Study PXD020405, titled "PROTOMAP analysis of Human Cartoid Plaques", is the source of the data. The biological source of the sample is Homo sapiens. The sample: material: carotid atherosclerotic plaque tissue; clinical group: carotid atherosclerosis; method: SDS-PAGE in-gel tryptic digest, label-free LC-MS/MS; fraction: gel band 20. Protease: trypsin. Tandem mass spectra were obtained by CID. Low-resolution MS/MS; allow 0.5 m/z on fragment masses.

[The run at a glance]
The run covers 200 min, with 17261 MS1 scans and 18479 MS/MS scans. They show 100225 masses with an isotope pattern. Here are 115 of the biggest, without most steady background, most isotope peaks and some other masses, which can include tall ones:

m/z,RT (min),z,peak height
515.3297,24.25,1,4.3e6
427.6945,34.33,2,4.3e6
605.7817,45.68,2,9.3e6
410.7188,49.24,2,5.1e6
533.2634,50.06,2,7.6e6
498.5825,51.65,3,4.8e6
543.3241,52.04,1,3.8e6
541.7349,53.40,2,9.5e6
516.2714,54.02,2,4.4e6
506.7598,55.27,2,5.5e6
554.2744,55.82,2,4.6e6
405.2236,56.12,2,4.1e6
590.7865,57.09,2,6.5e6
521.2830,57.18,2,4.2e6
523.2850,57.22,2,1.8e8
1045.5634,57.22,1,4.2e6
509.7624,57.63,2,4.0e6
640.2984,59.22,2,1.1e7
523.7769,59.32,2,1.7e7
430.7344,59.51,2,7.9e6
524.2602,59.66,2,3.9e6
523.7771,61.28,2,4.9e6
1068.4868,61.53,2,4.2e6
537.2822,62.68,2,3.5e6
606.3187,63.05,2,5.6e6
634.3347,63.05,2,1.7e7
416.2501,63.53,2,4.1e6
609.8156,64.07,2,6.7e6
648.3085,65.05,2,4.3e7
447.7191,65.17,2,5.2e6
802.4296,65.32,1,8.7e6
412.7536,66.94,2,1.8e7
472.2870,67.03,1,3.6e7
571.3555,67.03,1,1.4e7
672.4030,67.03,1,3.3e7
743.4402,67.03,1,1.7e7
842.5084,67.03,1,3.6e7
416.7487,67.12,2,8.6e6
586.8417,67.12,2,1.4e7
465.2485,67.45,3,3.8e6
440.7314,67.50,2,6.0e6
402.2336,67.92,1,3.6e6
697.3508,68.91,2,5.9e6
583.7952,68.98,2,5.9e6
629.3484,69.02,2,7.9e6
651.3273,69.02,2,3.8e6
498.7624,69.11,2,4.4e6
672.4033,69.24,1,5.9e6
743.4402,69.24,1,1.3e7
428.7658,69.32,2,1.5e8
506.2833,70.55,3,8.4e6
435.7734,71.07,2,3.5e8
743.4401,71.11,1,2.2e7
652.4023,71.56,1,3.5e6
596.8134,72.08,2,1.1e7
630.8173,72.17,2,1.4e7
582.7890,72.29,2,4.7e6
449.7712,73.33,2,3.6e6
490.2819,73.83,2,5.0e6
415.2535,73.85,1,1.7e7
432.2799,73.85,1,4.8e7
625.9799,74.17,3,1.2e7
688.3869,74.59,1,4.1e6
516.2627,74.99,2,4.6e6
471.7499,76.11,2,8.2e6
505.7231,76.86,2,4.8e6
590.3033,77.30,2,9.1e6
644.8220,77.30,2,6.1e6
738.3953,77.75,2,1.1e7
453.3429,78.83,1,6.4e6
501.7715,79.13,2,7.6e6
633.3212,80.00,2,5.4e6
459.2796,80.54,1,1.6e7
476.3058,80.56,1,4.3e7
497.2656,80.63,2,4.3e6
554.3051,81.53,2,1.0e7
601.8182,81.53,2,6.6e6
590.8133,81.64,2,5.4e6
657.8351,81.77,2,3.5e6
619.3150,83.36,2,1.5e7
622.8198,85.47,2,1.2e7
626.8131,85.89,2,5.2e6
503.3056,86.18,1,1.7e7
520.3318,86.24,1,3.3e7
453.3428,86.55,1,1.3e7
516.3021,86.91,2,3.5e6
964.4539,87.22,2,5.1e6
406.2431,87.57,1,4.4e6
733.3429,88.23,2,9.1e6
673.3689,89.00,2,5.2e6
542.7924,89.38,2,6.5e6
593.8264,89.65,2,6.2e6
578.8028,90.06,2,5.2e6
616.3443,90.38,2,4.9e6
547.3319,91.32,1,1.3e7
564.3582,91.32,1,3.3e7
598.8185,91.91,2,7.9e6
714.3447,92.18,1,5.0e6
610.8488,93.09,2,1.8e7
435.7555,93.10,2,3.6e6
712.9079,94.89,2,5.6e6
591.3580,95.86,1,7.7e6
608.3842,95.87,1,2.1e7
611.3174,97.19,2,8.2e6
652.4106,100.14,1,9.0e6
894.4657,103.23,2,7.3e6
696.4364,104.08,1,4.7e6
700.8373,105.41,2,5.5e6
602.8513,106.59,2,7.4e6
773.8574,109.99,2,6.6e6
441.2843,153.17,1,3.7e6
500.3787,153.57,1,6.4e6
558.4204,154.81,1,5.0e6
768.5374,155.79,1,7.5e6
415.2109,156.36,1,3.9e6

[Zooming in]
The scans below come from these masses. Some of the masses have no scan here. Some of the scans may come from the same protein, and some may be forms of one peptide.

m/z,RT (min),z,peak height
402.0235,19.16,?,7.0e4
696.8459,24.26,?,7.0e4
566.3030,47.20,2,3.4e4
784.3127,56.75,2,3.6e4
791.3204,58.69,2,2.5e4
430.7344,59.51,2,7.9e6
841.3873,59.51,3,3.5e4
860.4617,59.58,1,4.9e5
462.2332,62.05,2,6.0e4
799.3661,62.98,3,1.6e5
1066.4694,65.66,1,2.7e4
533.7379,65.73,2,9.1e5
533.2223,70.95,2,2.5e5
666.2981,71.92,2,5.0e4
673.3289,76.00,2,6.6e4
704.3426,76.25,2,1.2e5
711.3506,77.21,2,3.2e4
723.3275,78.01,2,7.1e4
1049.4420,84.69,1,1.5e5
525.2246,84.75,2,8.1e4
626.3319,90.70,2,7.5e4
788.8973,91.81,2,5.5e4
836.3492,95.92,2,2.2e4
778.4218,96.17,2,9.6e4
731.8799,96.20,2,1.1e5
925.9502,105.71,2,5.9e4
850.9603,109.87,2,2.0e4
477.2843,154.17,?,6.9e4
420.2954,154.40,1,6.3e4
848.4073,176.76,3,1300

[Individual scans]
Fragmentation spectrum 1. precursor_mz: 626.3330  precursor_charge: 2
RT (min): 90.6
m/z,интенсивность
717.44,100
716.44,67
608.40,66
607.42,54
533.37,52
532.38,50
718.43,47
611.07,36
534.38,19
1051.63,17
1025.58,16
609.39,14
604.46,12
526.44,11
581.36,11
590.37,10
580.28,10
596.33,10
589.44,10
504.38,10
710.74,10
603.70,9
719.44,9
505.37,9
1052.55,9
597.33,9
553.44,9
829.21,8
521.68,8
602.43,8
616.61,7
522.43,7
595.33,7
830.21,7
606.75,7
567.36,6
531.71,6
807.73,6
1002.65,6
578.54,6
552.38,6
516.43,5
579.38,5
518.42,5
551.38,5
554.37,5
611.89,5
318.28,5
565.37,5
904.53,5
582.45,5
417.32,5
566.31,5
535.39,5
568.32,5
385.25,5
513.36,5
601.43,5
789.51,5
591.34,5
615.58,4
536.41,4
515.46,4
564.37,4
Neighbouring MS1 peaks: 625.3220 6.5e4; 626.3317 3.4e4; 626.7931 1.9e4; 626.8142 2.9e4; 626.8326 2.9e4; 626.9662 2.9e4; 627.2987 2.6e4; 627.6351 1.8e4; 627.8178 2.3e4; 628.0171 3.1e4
Proposed sequence: LSFDAVTTVGNK [99%]
From: Macrophage metalloelastase (MMP12, P39900)
Matched peaks: y3 318.28, y4 417.32, y5 518.42, y7 718.43, y8 789.51, y9 904.53, y10 1051.63, y10^2 526.44, y6-H2O 601.43, y6-NH3 602.43, b5-H2O 516.43, b7-H2O 716.44, y7 13C 719.44, y10 13C 1052.55

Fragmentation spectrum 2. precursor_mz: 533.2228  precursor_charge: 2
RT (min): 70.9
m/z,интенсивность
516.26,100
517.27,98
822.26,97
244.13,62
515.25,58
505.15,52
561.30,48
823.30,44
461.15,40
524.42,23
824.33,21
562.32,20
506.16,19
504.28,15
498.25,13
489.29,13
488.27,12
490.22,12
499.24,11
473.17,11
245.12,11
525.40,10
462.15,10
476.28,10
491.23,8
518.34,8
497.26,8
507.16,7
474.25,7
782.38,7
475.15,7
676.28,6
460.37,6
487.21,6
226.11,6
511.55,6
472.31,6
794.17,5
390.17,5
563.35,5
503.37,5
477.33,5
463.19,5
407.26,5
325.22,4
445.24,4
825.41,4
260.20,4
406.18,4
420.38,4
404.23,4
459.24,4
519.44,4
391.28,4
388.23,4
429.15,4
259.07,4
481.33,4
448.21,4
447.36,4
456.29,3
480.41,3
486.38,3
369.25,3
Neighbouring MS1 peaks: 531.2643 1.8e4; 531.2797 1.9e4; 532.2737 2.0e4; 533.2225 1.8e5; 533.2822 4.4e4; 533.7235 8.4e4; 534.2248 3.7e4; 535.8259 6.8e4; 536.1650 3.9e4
Proposed sequence: [-17.0265]-QMM[+15.9949]DPGYPK [80%]; [-17.0265]-QM[+15.9949]MDPGYPK [20%]
Localization is not certain.
From: Macrophage metalloelastase (MMP12, P39900)
Matched peaks (top candidate): y2 244.13, y3 407.26, y5 561.30, y6 676.28, y7 823.30, b4 505.15, b7 822.26, b4-H2O 487.21, precursor-H2O^2 524.42, b4 13C 506.16, y5 13C 562.32, y7 13C 824.33

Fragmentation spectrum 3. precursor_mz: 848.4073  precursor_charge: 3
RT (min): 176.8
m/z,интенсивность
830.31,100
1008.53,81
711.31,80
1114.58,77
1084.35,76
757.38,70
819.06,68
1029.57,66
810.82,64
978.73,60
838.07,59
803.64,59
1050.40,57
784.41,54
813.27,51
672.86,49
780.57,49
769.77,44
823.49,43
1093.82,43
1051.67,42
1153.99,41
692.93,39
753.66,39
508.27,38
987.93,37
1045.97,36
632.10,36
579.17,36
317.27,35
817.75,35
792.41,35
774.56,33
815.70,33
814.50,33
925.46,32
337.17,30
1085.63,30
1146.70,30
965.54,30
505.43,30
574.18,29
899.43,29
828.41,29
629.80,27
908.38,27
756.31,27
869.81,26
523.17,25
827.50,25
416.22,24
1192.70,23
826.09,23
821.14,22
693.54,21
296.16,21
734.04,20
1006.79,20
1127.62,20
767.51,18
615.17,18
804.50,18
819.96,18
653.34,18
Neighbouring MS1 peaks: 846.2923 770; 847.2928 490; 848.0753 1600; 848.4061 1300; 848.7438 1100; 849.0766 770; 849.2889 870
Proposed sequence: no peptide assigned

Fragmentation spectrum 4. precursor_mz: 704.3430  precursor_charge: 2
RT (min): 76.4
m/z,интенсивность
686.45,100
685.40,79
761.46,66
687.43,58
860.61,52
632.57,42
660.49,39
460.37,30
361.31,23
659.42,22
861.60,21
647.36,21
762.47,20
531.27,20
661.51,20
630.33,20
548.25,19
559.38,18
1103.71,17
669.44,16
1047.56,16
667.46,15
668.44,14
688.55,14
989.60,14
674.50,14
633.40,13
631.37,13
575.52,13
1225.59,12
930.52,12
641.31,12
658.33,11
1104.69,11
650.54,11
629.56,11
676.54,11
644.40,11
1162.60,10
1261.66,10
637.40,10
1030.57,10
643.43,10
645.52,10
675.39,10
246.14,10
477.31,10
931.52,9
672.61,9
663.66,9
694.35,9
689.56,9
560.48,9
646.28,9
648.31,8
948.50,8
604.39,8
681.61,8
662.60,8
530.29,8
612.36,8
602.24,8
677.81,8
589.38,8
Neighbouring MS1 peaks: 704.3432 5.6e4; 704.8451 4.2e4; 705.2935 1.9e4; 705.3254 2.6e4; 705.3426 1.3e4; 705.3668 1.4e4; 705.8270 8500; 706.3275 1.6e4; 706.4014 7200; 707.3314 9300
Proposed sequence: SGC[+57.0215]NEVTTVVDVK [99%]
From: Secreted frizzled-related protein 4 (SFRP4, Q6FHJ7)
Matched peaks: y2 246.14, y3 361.31, y4 460.37, y5 559.38, y6 660.49, y7 761.46, y8 860.61, y9 989.60, y10 1103.71, y11^2 632.57, b5 548.25, b6 647.36, b9 948.50, b10 1047.56, b11 1162.60, b12 1261.66, y6-NH3 643.43, b5-H2O 530.29, b5-NH3 531.27, b6-NH3 630.33, b9-H2O 930.52, b10-NH3 1030.57, y5 13C 560.48, b6 13C 648.31, y6 13C 661.51, y7 13C 762.47, y8 13C 861.60, y10 13C 1104.69

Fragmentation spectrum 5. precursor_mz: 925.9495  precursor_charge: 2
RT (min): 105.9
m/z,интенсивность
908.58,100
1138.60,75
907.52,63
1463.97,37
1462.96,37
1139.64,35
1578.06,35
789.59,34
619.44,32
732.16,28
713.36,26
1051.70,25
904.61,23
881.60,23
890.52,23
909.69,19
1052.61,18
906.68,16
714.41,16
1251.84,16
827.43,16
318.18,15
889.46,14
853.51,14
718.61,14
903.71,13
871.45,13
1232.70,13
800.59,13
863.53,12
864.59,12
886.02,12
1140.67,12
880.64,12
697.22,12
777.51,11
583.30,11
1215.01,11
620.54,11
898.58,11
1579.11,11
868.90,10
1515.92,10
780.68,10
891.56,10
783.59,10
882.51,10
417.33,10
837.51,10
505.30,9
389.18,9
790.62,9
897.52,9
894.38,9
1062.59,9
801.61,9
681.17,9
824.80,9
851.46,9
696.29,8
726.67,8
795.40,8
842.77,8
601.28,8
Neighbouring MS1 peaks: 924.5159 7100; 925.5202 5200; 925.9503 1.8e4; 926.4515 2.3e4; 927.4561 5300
Relative to scan 1, this peptide measures about 599.23 Da heavier. Shared peaks include that scan's y3, y4, y7, y8, y9 and y10.
Proposed sequence: LC[+57.0215]DPNLSFDAVTTVGNK [99%]
From: Macrophage metalloelastase (MMP12, P39900)
Matched peaks: y3 318.18, y4 417.33, y6 619.44, y7 718.61, y8 789.59, y9 904.61, y10 1051.70, y11 1138.60, y12 1251.84, y14 1462.96, y14^2 732.16, y15 1578.06, b3 389.18, b6 713.36, b7 800.59, b9 1062.59, b11 1232.70, y6-H2O 601.28, b5-NH3 583.30, b6-NH3 696.29, b7-NH3 783.59, b14-H2O 1515.92, y6 13C 620.54, y8 13C 790.62, y10 13C 1052.61, y11 13C 1139.64, y14 13C 1463.97, y15 13C 1579.11

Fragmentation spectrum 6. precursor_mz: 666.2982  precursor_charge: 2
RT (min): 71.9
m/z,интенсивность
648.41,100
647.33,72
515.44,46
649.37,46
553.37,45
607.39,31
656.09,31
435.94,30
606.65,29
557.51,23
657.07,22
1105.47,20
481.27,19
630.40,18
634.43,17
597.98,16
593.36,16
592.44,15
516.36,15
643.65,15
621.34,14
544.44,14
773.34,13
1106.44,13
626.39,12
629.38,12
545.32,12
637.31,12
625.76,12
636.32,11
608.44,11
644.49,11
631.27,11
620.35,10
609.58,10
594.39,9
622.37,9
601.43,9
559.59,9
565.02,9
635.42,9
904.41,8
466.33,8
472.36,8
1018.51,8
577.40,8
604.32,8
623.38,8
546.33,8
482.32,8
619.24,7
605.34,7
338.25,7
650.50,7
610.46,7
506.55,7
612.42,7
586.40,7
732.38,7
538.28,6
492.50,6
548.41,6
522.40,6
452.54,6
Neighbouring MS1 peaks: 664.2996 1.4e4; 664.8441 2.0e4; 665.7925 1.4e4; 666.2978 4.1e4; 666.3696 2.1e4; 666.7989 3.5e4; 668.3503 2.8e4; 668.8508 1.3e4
Proposed sequence: LLSNMM[+15.9949]C[+57.0215]QYR [90%]
From: Proteasome subunit beta type-8 (PSMB8, P28062)
Matched peaks: y2 338.25, y3 466.33, y4 626.39, y5 773.34, y6 904.41, y7 1018.51, y8 1105.47, y8^2 553.37, y8 13C 1106.44

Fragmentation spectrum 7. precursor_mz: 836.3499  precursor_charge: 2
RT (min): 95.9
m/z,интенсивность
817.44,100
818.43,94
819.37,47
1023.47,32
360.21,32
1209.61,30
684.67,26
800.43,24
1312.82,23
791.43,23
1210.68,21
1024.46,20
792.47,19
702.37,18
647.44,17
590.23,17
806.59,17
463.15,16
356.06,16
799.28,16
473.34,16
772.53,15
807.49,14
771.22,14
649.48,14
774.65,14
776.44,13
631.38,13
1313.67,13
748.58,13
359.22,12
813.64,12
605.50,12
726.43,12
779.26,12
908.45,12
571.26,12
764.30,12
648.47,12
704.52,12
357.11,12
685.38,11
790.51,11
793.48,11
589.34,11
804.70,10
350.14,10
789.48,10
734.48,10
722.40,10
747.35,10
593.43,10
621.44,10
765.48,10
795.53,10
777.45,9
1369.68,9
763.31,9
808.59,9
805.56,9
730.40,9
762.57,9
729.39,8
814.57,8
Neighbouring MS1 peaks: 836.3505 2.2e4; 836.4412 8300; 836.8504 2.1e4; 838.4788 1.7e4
Proposed sequence: DSM[+15.9949]IWDC[+57.0215]TC[+71.0371]IGAGR [90%]
From: Fibronectin (FN1, P02751)
Matched peaks: y4 360.21, y5 473.34, y6 647.44, y7 748.58, y8 908.45, y9 1023.47, y10 1209.61, y10^2 605.50, b3 350.14, b4 463.15, b5 649.48, b6 764.30, b11 1369.68, y7-H2O 730.40, b5-H2O 631.38, y9 13C 1024.46, y10 13C 1210.68

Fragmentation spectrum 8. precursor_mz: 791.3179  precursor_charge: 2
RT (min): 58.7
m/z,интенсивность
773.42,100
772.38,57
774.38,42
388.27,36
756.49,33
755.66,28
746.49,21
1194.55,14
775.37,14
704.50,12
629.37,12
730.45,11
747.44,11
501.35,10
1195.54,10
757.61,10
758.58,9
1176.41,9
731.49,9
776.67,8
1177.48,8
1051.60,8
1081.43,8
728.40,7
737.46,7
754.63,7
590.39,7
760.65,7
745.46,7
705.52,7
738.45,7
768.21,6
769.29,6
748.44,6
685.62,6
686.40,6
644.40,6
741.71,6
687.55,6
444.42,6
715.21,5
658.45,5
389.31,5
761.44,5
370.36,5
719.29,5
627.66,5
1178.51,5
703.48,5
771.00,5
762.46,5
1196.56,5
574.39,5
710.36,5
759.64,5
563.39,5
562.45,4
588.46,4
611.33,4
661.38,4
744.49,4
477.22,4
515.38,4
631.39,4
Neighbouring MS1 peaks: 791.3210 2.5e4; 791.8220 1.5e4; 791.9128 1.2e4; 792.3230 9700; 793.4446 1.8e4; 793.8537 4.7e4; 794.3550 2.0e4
Proposed sequence: C[+71.0371]PDGSTC[+57.0215]C[+57.0215]ELPSGK [40%]
From: Progranulin (GRN, P28799), if the peptide is right
Matched peaks: y4 388.27, y5 501.35, y9 1051.60, y11 1195.54, y13^2 704.50, b9 1081.43, b10 1194.55, y4-H2O 370.36, y7-H2O 772.38, y7-NH3 773.42, b10-H2O 1176.41, y4 13C 389.31, y7-NH3 13C 774.38, y11 13C 1196.56

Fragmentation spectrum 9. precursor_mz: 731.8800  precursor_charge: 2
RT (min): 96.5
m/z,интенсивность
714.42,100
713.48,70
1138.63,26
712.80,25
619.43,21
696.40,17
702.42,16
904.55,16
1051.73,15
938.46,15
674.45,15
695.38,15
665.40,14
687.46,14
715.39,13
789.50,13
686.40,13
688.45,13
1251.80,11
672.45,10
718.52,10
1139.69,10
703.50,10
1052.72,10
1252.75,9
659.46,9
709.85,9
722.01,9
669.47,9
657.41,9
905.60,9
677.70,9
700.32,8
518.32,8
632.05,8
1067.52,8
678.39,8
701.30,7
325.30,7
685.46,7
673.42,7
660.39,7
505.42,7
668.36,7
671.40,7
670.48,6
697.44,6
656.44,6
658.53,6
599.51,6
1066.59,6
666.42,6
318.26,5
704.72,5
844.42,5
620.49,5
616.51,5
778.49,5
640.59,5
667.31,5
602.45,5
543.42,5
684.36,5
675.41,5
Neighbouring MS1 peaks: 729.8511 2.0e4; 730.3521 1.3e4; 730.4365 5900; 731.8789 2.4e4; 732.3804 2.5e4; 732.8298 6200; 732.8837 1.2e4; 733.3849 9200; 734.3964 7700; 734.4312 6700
Compared with scan 1, the neutral mass is about 211.09 Da heavier. The peaks in common include that scan's y3, y5, y7, y8, y9 and y10.
Proposed sequence: PNLSFDAVTTVGNK [99%]
From: Macrophage metalloelastase (MMP12, P39900)
Matched peaks: y3 318.26, y5 518.32, y6 619.43, y7 718.52, y8 789.50, y9 904.55, y10 1051.73, y11 1138.63, y12 1251.80, b3 325.30, b6 674.45, b8 844.42, y6-NH3 602.45, b6-H2O 656.44, b6-NH3 657.41, y6 13C 620.49, b6 13C 675.41, y9 13C 905.60, y10 13C 1052.72, y11 13C 1139.69, y12 13C 1252.75

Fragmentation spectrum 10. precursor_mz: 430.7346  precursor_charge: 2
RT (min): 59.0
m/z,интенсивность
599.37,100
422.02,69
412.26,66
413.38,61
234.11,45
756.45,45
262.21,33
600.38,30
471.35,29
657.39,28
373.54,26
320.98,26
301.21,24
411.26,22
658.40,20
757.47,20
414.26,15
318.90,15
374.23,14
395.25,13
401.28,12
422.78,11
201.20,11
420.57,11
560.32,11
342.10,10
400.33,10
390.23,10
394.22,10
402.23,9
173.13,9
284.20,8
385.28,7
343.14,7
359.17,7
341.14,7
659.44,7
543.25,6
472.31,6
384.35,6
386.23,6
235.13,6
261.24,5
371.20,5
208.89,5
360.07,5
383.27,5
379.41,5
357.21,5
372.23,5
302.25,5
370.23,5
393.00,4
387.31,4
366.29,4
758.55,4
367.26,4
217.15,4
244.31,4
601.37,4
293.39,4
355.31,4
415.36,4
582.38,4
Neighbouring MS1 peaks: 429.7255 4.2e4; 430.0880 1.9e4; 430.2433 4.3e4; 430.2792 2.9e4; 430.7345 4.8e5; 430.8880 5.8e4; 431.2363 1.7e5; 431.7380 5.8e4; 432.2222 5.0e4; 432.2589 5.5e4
Proposed sequence: NFQGIGPK [99%]
From: Macrophage metalloelastase (MMP12, P39900)
Matched peaks: y3 301.21, y4 414.26, y5 471.35, y6 599.37, b2 262.21, b3 390.23, b5 560.32, y3-NH3 284.20, y6-NH3 582.38, b5-NH3 543.25, a2 234.11, precursor-H2O^2 422.02, y4 13C 415.36, y5 13C 472.31, y6 13C 600.38

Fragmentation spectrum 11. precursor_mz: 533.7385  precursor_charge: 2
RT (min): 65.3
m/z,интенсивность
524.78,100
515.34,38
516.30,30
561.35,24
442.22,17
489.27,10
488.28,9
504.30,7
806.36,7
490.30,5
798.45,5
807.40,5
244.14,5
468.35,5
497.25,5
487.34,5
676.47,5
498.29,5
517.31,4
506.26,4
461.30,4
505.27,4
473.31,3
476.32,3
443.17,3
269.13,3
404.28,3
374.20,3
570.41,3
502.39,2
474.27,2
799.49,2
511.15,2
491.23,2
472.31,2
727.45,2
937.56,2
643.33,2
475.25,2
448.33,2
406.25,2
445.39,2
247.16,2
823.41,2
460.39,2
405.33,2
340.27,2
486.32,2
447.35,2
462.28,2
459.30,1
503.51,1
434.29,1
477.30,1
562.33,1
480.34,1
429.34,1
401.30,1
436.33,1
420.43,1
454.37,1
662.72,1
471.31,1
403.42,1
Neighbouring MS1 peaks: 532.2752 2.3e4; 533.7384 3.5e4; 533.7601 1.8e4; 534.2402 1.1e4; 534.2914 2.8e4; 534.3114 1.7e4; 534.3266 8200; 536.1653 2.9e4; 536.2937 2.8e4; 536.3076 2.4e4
Proposed sequence: QMMDPGYPK [95%]
From: Macrophage metalloelastase (MMP12, P39900)
Matched peaks: y2 244.14, y5 561.35, y6 676.47, y7^2 404.28, b4 506.26, b3-NH3 374.20, b4-H2O 488.28, b4-NH3 489.27, b7-NH3 806.36, precursor-H2O^2 524.78, y5 13C 562.33

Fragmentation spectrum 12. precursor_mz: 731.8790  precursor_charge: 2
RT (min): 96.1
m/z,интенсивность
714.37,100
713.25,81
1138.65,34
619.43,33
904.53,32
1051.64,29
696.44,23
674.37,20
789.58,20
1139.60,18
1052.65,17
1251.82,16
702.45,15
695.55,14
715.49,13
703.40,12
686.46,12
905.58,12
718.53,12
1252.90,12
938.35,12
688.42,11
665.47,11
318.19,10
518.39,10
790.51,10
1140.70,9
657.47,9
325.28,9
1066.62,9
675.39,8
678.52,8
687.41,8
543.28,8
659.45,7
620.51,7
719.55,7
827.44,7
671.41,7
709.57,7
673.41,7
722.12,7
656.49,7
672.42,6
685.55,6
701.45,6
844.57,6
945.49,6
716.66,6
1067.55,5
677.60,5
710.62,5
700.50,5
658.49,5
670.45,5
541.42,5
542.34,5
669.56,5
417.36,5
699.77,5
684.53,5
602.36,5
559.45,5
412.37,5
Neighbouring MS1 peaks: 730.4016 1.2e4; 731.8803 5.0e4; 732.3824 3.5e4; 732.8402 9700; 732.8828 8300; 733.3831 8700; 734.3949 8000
The same precursor as scan 9 and at about the same time. The peaks in common include scan 9's y5, y6, y7, y8, y9, y10, y11 and y12.
Proposed sequence: PNLSFDAVTTVGNK [99%]
From: Macrophage metalloelastase (MMP12, P39900)
Matched peaks: y3 318.19, y4 417.36, y5 518.39, y6 619.43, y7 718.53, y8 789.58, y9 904.53, y10 1051.64, y11 1138.65, y12 1251.82, b3 325.28, b4 412.37, b5 559.45, b6 674.37, b8 844.57, b9 945.49, y6-NH3 602.36, y7-H2O 700.50, y7-NH3 701.45, b5-H2O 541.42, b6-H2O 656.49, b6-NH3 657.47, b8-NH3 827.44, y6 13C 620.51, b6 13C 675.39, y7 13C 719.55, y8 13C 790.51, y9 13C 905.58, y10 13C 1052.65, y11 13C 1139.60, y12 13C 1252.90

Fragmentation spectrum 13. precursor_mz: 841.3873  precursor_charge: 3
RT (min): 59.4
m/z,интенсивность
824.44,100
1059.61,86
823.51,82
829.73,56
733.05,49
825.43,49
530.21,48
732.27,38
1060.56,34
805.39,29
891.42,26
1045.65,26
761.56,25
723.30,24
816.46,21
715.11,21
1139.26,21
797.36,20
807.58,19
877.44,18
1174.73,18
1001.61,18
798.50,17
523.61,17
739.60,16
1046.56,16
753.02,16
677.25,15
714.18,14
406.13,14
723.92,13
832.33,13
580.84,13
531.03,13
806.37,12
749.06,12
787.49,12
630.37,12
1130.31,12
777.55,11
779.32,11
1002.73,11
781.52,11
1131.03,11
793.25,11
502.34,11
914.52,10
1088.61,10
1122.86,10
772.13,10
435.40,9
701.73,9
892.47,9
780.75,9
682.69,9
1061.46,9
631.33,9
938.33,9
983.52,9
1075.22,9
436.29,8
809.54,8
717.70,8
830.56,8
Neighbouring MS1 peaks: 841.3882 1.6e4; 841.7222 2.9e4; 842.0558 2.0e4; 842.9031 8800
Proposed sequence: YVVVSHTAGSSC[+57.0215]NTPASC[+71.0371]QQQAR [60%]
From: Peptidoglycan recognition protein 1 (PGLYRP1, O75594), if the peptide is right
Matched peaks: y4 502.34, y5 630.37, y7 891.42, y9 1059.61, y12^2 717.70, y13^2 761.56, b9 914.52, b10 1001.61, b11 1088.61, b14^2 732.27, b16^2 816.46, b20^2 1075.22, b21^2 1139.26, b22^2 1174.73, b10-H2O 983.52, y9^2 or b5-H2O 530.21, y6-NH3 or y22^3 787.49, y7 13C 892.47, b10 13C 1002.73, y9 13C 1060.56

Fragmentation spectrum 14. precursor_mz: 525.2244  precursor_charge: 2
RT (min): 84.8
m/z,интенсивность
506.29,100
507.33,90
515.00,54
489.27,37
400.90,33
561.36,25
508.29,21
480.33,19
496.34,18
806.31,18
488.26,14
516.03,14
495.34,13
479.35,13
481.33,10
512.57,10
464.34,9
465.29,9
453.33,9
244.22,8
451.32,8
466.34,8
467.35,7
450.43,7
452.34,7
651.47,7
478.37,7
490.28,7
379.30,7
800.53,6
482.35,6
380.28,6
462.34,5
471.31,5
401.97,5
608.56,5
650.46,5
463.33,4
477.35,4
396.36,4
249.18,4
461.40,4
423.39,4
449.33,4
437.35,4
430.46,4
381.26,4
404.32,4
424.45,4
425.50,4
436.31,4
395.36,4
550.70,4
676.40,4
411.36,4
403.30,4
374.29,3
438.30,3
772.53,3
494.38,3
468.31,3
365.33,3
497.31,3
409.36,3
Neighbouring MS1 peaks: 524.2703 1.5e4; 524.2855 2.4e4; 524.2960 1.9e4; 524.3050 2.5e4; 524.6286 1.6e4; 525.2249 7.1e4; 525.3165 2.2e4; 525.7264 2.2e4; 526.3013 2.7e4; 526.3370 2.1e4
Relative to scan 11, this peptide measures about 17.03 Da lighter. Recurring here: scan 11's y2, y5 and y6. Shifted by that mass: scan 11's b4 to 489.27.
Proposed sequence: [-17.0265]-QMMDPGYPK [90%]
From: Macrophage metalloelastase (MMP12, P39900)
Matched peaks: y2 244.22, y4 464.34, y5 561.36, y6 676.40, b3 374.29, b4 489.27, b7 806.31, b4 13C 490.28

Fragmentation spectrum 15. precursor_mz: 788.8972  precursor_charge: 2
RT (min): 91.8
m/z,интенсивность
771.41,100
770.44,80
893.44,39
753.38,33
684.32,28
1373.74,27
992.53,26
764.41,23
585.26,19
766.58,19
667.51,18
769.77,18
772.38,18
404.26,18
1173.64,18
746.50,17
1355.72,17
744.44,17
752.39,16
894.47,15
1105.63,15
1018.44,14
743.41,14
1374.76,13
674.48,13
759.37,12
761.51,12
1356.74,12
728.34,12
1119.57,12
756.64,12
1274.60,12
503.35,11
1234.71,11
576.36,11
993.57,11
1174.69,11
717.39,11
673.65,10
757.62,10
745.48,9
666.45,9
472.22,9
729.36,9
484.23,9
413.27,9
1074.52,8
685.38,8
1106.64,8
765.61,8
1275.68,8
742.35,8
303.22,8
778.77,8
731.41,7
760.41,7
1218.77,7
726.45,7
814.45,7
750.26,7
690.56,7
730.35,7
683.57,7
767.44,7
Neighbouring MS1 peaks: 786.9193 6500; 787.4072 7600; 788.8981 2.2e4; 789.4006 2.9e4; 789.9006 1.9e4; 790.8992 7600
Proposed sequence: DQVELVENM[+15.9949]VTVGK [99%]
From: Adenosine 5'-monophosphoramidase HINT3 (HINT3, Q9NQE9)
Matched peaks: y3 303.22, y4 404.26, y5 503.35, y7 764.41, y8 893.44, y9 992.53, y10 1105.63, y11 1234.71, y12^2 667.51, y13^2 731.41, b4 472.22, b5 585.26, b6 684.32, b9 1074.52, b10 1173.64, b11 1274.60, b12 1373.74, b6-H2O 666.45, b12-H2O 1355.72, b6 13C 685.38, y8 13C 894.47, y9 13C 993.57, y10 13C 1106.64, b10 13C 1174.69, b11 13C 1275.68, b12-H2O 13C 1356.74, b12 13C 1374.76

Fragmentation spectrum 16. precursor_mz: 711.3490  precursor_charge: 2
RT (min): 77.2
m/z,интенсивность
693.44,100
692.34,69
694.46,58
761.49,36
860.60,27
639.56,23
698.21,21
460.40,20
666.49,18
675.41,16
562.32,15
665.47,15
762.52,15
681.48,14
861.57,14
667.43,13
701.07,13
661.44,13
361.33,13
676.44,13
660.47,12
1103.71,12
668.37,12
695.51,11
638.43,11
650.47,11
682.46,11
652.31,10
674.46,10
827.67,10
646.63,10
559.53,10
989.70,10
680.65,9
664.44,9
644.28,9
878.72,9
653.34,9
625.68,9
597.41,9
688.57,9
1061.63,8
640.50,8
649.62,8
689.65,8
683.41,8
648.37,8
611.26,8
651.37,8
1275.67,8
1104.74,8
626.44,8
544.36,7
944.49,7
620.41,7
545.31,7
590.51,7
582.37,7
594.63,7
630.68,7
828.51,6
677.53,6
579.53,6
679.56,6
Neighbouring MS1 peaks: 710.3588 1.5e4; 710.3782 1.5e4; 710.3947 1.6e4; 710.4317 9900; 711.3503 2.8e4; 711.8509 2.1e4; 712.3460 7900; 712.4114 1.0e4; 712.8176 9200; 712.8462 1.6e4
Relative to scan 4, the neutral mass is about 14.01 Da heavier. The peaks in common include scan 4's y3, y4, y5, y6, y7, y8, y9 and y10. Shifted by that mass, divided by the ion's charge: scan 4's b5 to 562.32, b6 to 661.44, b10 to 1061.63, b12 to 1275.67, y11^2 to 639.56.
Proposed sequence: SGC[+71.0371]NEVTTVVDVK [90%]
From: Secreted frizzled-related protein 4 (SFRP4, Q6FHJ7)
Matched peaks: y3 361.33, y4 460.40, y5 559.53, y6 660.47, y7 761.49, y8 860.60, y9 989.70, y10 1103.71, y11^2 639.56, b5 562.32, b6 661.44, b10 1061.63, b12 1275.67, b5-H2O 544.36, b6-NH3 644.28, b9-H2O 944.49, y7 13C 762.52, y8 13C 861.57, y10 13C 1104.74

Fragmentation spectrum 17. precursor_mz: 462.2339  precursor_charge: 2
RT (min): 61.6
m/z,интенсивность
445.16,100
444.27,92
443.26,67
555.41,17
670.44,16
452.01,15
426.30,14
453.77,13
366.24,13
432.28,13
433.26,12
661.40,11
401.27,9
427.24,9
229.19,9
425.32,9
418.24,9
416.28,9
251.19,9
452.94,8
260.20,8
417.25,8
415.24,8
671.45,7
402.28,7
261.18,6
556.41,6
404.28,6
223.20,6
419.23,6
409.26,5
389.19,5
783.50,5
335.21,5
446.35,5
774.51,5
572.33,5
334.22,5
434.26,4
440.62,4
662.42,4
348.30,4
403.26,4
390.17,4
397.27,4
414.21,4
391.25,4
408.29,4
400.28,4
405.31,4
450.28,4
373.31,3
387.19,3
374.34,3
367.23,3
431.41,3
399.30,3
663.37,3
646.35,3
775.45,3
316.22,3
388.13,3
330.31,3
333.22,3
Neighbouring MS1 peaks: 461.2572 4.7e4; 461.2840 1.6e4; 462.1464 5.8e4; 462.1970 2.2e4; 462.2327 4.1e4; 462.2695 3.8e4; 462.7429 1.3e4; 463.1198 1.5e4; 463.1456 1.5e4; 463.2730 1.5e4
Proposed sequence: MQEQEKK with an M+3 precursor [20%]; MQLSGEGAK with an M+3 precursor [5%]
The evidence is split between these peptides.
Matched peaks (top candidate): y3 404.28, y5 661.40, b2 260.20, b3 389.19, b5 646.35, precursor-H2O^2 452.01, y5 13C 662.42

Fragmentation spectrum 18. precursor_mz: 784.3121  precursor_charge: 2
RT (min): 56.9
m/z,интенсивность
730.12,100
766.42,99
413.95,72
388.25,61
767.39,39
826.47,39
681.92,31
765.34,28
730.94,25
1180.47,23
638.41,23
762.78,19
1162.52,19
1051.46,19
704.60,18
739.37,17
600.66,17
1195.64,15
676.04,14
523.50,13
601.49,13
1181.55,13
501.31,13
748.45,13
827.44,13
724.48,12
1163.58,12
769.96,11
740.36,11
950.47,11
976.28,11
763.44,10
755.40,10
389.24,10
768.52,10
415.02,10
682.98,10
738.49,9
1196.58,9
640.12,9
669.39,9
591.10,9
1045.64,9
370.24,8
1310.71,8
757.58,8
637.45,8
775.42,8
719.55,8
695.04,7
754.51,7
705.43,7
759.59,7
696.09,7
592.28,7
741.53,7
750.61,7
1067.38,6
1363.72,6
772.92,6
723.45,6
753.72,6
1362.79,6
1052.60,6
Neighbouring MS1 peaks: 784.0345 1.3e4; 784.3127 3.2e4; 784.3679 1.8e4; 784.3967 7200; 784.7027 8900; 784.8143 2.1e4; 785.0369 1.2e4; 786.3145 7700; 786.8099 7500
Proposed sequence: C[+57.0215]PDGSTC[+57.0215]C[+57.0215]ELPSGK [99%]
From: Progranulin (GRN, P28799)
Matched peaks: y4 388.25, y5 501.31, y8 950.47, y9 1051.46, y11 1195.64, y12 1310.71, y13^2 704.60, b9 1067.38, b10 1180.47, y4-H2O 370.24, b10-H2O 1162.52, precursor-H2O^2 775.42, y4 13C 389.24, y9 13C 1052.60, b10-H2O 13C 1163.58, b10 13C 1181.55, y11 13C 1196.58

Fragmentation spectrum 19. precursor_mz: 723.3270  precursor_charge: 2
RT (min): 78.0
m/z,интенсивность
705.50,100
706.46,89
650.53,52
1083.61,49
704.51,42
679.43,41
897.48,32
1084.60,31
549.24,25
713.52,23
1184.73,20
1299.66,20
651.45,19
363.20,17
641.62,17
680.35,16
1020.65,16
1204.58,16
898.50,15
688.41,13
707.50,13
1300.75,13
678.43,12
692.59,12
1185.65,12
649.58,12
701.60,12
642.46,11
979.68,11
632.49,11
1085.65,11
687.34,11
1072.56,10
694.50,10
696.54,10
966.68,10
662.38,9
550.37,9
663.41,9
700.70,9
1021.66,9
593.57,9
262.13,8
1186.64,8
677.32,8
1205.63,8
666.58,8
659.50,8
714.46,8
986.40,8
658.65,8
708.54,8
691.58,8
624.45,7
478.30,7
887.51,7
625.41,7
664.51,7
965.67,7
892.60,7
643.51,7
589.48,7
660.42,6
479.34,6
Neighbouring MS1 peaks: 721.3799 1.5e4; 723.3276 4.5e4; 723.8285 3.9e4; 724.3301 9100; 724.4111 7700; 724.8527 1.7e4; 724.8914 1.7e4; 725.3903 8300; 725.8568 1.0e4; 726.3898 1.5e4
Proposed sequence: LQSGTHC[+57.0215]LWTDQ [99%]
From: Metalloproteinase inhibitor 1 (TIMP1, P01033)
Matched peaks: y2 262.13, y3 363.20, y4 549.24, y5 662.38, y10 1204.58, b6 624.45, b8 897.48, b9 1083.61, b10 1184.73, b11 1299.66, b11^2 650.53, y4 13C 550.37, b8 13C 898.50, b9 13C 1084.60, b10 13C 1185.65, y10 13C 1205.63, b11 13C 1300.75

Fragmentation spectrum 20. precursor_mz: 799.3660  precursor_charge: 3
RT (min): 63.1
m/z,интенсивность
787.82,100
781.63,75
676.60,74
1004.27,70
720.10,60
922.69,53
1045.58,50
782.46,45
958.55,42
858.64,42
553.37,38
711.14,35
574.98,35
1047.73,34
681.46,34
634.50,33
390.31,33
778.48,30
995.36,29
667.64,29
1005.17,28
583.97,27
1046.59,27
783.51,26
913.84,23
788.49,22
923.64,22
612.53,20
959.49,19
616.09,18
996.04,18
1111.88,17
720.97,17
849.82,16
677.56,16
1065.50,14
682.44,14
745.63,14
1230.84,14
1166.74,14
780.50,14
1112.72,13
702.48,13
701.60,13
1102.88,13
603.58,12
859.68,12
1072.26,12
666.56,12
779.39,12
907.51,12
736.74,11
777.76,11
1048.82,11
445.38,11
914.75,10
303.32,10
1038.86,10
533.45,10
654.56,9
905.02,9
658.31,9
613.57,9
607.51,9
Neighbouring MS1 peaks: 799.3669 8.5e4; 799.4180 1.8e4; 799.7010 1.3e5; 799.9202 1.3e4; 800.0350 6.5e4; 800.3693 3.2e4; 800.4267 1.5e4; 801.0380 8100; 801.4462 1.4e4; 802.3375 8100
Proposed sequence: RPGGEPSPEGTTGQSYNQYSQR [99%]
From: Fibronectin (FN1, P02751)
Matched peaks: y2 303.32, y3 390.31, y4 553.37, y7 958.55, y8 1045.58, y10^2 616.09, y11^2 666.56, y13^2 745.63, y20^2 1072.26, b8 778.48, b9 907.51, b11 1065.50, b11^2 533.45, b12 1166.74, b12^2 583.97, b13^2 612.53, b14^2 676.60, b15^2 720.10, b18^2 922.69, b19^2 1004.27, b20^2 1047.73, b12-H2O^2 574.98, b13-H2O^2 603.58, b14-H2O^2 667.64, b15-H2O^2 711.14, y5 or b7 681.46, y15^2 or b17^2 858.64, b21^2 or y21-H2O^2 1111.88, b8 13C 779.39, y7 13C 959.49, y8 13C 1046.59

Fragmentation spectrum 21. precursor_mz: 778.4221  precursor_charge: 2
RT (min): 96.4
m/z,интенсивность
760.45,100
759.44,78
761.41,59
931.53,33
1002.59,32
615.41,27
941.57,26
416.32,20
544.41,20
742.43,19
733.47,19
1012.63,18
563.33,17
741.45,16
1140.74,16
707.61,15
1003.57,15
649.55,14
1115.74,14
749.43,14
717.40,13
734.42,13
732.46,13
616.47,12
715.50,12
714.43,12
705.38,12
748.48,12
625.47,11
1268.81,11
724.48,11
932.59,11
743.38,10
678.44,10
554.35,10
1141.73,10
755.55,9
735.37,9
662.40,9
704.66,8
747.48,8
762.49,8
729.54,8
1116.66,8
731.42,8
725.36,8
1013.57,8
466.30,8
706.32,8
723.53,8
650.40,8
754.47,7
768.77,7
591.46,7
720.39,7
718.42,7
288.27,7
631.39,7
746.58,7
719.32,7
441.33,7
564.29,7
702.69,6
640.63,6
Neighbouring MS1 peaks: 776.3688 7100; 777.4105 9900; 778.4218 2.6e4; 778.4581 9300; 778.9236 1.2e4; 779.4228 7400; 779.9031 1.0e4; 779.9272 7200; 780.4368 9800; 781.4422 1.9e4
Proposed sequence: AAQGLLAC[+57.0215]GVAQGALR [99%]
From: Peptidoglycan recognition protein 1 (PGLYRP1, O75594)
Matched peaks: y2 288.27, y4 416.32, y5 544.41, y6 615.41, y7 714.43, y9 931.53, y9^2 466.30, y10 1002.59, y11 1115.74, y14^2 707.61, b5 441.33, b6 554.35, b7 625.47, b10 941.57, b11 1012.63, b12 1140.74, b14 1268.81, y8-NH3 754.47, y6 13C 616.47, y9 13C 932.59, y10 13C 1003.57, b11 13C 1013.57, y11 13C 1116.66, b12 13C 1141.73

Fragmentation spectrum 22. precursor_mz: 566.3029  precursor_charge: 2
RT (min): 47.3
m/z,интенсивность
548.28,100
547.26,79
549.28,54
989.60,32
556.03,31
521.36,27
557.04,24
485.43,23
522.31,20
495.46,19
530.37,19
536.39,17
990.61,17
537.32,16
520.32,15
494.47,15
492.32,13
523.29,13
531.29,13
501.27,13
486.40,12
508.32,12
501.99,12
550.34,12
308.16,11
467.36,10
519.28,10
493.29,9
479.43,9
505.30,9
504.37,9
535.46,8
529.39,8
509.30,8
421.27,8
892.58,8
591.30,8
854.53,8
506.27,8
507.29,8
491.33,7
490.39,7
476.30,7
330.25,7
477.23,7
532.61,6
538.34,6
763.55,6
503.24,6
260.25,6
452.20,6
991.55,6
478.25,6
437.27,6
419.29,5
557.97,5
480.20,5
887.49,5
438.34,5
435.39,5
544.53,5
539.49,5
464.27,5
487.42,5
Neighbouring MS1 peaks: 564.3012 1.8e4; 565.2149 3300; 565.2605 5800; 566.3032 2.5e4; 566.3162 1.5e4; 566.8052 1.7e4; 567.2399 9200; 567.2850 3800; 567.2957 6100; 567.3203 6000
Proposed sequence: ELDGLLTNTR [60%]
From: Protocadherin-10 (PCDH10, Q9P2E7), if the peptide is right
Matched peaks: y4 491.33, y9^2 501.99, a3 330.25

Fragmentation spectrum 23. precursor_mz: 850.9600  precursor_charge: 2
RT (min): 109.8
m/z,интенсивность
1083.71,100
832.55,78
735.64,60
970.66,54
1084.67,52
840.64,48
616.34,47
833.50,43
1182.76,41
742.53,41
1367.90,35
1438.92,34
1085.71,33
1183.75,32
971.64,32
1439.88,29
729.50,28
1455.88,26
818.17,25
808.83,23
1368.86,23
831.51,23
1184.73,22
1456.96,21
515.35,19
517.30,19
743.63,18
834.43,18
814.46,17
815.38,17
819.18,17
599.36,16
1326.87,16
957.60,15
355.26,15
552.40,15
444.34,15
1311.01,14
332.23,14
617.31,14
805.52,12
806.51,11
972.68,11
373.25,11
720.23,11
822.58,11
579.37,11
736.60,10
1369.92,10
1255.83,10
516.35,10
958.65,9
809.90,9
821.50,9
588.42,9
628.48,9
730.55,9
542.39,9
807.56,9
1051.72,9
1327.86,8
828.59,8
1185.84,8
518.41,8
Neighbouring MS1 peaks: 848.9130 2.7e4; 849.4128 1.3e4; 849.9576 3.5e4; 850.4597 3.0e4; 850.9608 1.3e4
Proposed sequence: M[+15.9949]IQEVMHSLVKLTR [85%]
From: Exocyst complex component 2 (EXOC2, Q96KP1)
Matched peaks: y4 517.30, y5 616.34, y6 729.50, y9 1084.67, y10 1183.75, b5-H2O or y5-NH3 599.36, y6 13C 730.55, y9 13C 1085.71

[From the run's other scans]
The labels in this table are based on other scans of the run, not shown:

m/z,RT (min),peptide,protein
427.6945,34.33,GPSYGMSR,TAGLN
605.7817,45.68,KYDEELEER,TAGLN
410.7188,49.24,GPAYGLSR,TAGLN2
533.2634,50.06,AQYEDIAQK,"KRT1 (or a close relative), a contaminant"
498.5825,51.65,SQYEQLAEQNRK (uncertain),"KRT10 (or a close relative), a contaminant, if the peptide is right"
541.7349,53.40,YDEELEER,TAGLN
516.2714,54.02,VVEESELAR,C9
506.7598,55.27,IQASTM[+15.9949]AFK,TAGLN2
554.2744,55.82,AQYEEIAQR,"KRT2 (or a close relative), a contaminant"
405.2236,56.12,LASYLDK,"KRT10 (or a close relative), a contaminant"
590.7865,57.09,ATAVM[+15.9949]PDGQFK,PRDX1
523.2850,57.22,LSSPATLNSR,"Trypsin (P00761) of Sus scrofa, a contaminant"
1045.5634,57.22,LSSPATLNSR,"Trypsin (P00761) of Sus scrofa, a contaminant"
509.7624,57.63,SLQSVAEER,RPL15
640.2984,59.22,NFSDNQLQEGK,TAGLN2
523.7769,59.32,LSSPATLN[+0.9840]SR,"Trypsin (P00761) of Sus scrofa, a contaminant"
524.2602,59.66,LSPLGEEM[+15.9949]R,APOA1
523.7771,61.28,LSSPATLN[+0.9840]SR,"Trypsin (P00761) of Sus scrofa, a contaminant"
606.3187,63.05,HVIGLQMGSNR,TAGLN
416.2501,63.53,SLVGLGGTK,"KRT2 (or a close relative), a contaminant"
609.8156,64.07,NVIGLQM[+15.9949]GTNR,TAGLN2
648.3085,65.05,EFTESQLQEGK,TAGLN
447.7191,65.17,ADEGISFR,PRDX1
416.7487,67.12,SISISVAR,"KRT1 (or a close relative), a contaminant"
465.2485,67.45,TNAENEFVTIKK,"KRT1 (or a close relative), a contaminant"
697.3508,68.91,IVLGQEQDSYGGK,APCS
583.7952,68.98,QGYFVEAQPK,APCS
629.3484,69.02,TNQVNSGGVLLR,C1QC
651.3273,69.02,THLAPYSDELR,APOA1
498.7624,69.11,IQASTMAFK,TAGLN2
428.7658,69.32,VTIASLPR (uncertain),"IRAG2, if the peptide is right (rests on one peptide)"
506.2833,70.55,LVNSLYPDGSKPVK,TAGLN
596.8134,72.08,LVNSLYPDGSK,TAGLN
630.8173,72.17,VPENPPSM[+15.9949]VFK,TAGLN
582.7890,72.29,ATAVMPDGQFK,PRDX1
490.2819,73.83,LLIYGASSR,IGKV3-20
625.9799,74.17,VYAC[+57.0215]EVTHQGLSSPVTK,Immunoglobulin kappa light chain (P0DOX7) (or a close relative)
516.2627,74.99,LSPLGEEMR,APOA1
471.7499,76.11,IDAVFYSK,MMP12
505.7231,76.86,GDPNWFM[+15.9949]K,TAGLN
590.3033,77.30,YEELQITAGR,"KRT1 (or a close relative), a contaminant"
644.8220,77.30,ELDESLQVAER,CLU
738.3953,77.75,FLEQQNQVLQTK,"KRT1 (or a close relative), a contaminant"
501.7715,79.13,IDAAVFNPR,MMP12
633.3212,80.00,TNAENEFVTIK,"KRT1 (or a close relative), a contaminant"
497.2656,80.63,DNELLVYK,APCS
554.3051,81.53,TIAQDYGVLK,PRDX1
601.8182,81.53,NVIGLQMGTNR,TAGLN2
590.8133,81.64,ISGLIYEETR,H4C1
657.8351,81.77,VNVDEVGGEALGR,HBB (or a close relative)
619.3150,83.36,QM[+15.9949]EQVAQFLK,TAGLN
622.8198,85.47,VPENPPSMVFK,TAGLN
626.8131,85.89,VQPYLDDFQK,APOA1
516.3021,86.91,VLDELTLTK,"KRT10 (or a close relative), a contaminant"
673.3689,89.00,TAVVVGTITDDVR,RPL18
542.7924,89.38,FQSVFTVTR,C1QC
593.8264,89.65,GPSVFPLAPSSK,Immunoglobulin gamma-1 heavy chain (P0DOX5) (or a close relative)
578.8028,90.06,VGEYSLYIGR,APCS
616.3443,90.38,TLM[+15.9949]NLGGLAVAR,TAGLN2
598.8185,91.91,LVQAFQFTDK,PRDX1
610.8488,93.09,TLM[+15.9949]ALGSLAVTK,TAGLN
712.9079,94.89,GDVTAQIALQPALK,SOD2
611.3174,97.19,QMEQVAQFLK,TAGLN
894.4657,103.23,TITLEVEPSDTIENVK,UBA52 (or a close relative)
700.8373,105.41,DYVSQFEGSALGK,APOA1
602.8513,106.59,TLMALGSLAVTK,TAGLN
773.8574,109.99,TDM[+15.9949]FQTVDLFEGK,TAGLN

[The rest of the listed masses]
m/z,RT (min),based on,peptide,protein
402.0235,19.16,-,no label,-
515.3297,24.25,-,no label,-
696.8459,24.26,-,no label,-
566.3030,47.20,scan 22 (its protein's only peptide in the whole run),ELDGLLTNTR (uncertain),"PCDH10, if the peptide is right (rests on one peptide)"
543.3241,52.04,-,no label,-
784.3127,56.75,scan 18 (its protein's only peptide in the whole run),C[+57.0215]PDGSTC[+57.0215]C[+57.0215]ELPSGK,GRN (rests on one peptide)
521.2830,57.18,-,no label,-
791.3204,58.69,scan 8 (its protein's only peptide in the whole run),C[+71.0371]PDGSTC[+57.0215]C[+57.0215]ELPSGK (only a guess),"GRN, if the peptide is right (rests on one peptide)"
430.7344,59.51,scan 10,NFQGIGPK,MMP12
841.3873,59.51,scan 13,YVVVSHTAGSSC[+57.0215]NTPASC[+71.0371]QQQAR (uncertain),"PGLYRP1, if the peptide is right"
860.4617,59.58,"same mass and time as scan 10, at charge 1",NFQGIGPK,MMP12
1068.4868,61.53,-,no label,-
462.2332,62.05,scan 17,MQEQEKK with an M+3 precursor (only a guess),-
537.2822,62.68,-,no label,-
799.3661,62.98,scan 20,RPGGEPSPEGTTGQSYNQYSQR,FN1
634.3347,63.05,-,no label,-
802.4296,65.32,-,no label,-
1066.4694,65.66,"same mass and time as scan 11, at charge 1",QMMDPGYPK,MMP12
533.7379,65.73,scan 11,QMMDPGYPK,MMP12
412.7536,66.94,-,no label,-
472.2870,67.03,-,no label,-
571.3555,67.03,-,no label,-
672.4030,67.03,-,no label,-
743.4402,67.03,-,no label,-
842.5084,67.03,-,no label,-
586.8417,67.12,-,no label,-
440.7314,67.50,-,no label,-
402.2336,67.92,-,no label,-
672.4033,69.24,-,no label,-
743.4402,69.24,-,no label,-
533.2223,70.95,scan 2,[-17.0265]-QMM[+15.9949]DPGYPK (site uncertain),MMP12
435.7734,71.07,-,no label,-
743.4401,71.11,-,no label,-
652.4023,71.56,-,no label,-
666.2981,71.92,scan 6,LLSNMM[+15.9949]C[+57.0215]QYR,PSMB8
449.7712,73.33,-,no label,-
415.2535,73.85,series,"probably a PEG-type polymer or detergent, one of a series 44.026 Da apart in neutral mass",-
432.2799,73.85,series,"probably a PEG-type polymer or detergent, one of a series 44.026 Da apart in neutral mass",-
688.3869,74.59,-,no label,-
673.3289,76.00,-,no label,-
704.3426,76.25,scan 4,SGC[+57.0215]NEVTTVVDVK,SFRP4
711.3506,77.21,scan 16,SGC[+71.0371]NEVTTVVDVK,SFRP4
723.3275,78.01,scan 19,LQSGTHC[+57.0215]LWTDQ,TIMP1
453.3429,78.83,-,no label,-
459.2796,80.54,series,"probably a PEG-type polymer or detergent, one of a series 44.026 Da apart in neutral mass",-
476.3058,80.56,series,"probably a PEG-type polymer or detergent, one of a series 44.026 Da apart in neutral mass",-
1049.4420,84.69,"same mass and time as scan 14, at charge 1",[-17.0265]-QMMDPGYPK,MMP12
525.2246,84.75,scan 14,[-17.0265]-QMMDPGYPK,MMP12
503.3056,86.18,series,"probably a PEG-type polymer or detergent, one of a series 44.026 Da apart in neutral mass",-
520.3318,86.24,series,"probably a PEG-type polymer or detergent, one of a series 44.026 Da apart in neutral mass",-
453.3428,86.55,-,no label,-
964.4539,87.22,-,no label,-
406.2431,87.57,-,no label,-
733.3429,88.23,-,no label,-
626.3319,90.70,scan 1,LSFDAVTTVGNK,MMP12
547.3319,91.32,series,"probably a PEG-type polymer or detergent, one of a series 44.026 Da apart in neutral mass",-
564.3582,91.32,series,"probably a PEG-type polymer or detergent, one of a series 44.026 Da apart in neutral mass",-
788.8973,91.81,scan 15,DQVELVENM[+15.9949]VTVGK,HINT3
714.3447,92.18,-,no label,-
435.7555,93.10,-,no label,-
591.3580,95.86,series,"probably a PEG-type polymer or detergent, one of a series 44.026 Da apart in neutral mass",-
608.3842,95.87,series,"probably a PEG-type polymer or detergent, one of a series 44.026 Da apart in neutral mass",-
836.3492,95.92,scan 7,DSM[+15.9949]IWDC[+57.0215]TC[+71.0371]IGAGR,FN1
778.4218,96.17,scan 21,AAQGLLAC[+57.0215]GVAQGALR,PGLYRP1
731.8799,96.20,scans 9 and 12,PNLSFDAVTTVGNK,MMP12
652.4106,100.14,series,"probably a PEG-type polymer or detergent, one of a series 44.026 Da apart in neutral mass",-
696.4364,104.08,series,"probably a PEG-type polymer or detergent, one of a series 44.026 Da apart in neutral mass",-
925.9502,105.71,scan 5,LC[+57.0215]DPNLSFDAVTTVGNK,MMP12
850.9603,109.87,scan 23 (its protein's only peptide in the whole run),M[+15.9949]IQEVMHSLVKLTR,EXOC2 (rests on one peptide)
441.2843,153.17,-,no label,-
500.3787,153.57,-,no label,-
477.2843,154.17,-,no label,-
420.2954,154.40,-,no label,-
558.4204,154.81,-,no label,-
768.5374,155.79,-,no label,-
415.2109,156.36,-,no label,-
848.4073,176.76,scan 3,no label,-

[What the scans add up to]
- Scans 1, 2, 5, 9, 10, 11, 12 and 14: 5 peptides of Macrophage metalloelastase (MMP12, P39900). These scans cover residues 281-297, 408-416 and 421-428 of its 470 residues.
- Scans 7 and 20: 2 peptides of Fibronectin (FN1, P02751). These scans cover residues 117-130 and 2426-2447 of its 2477 residues.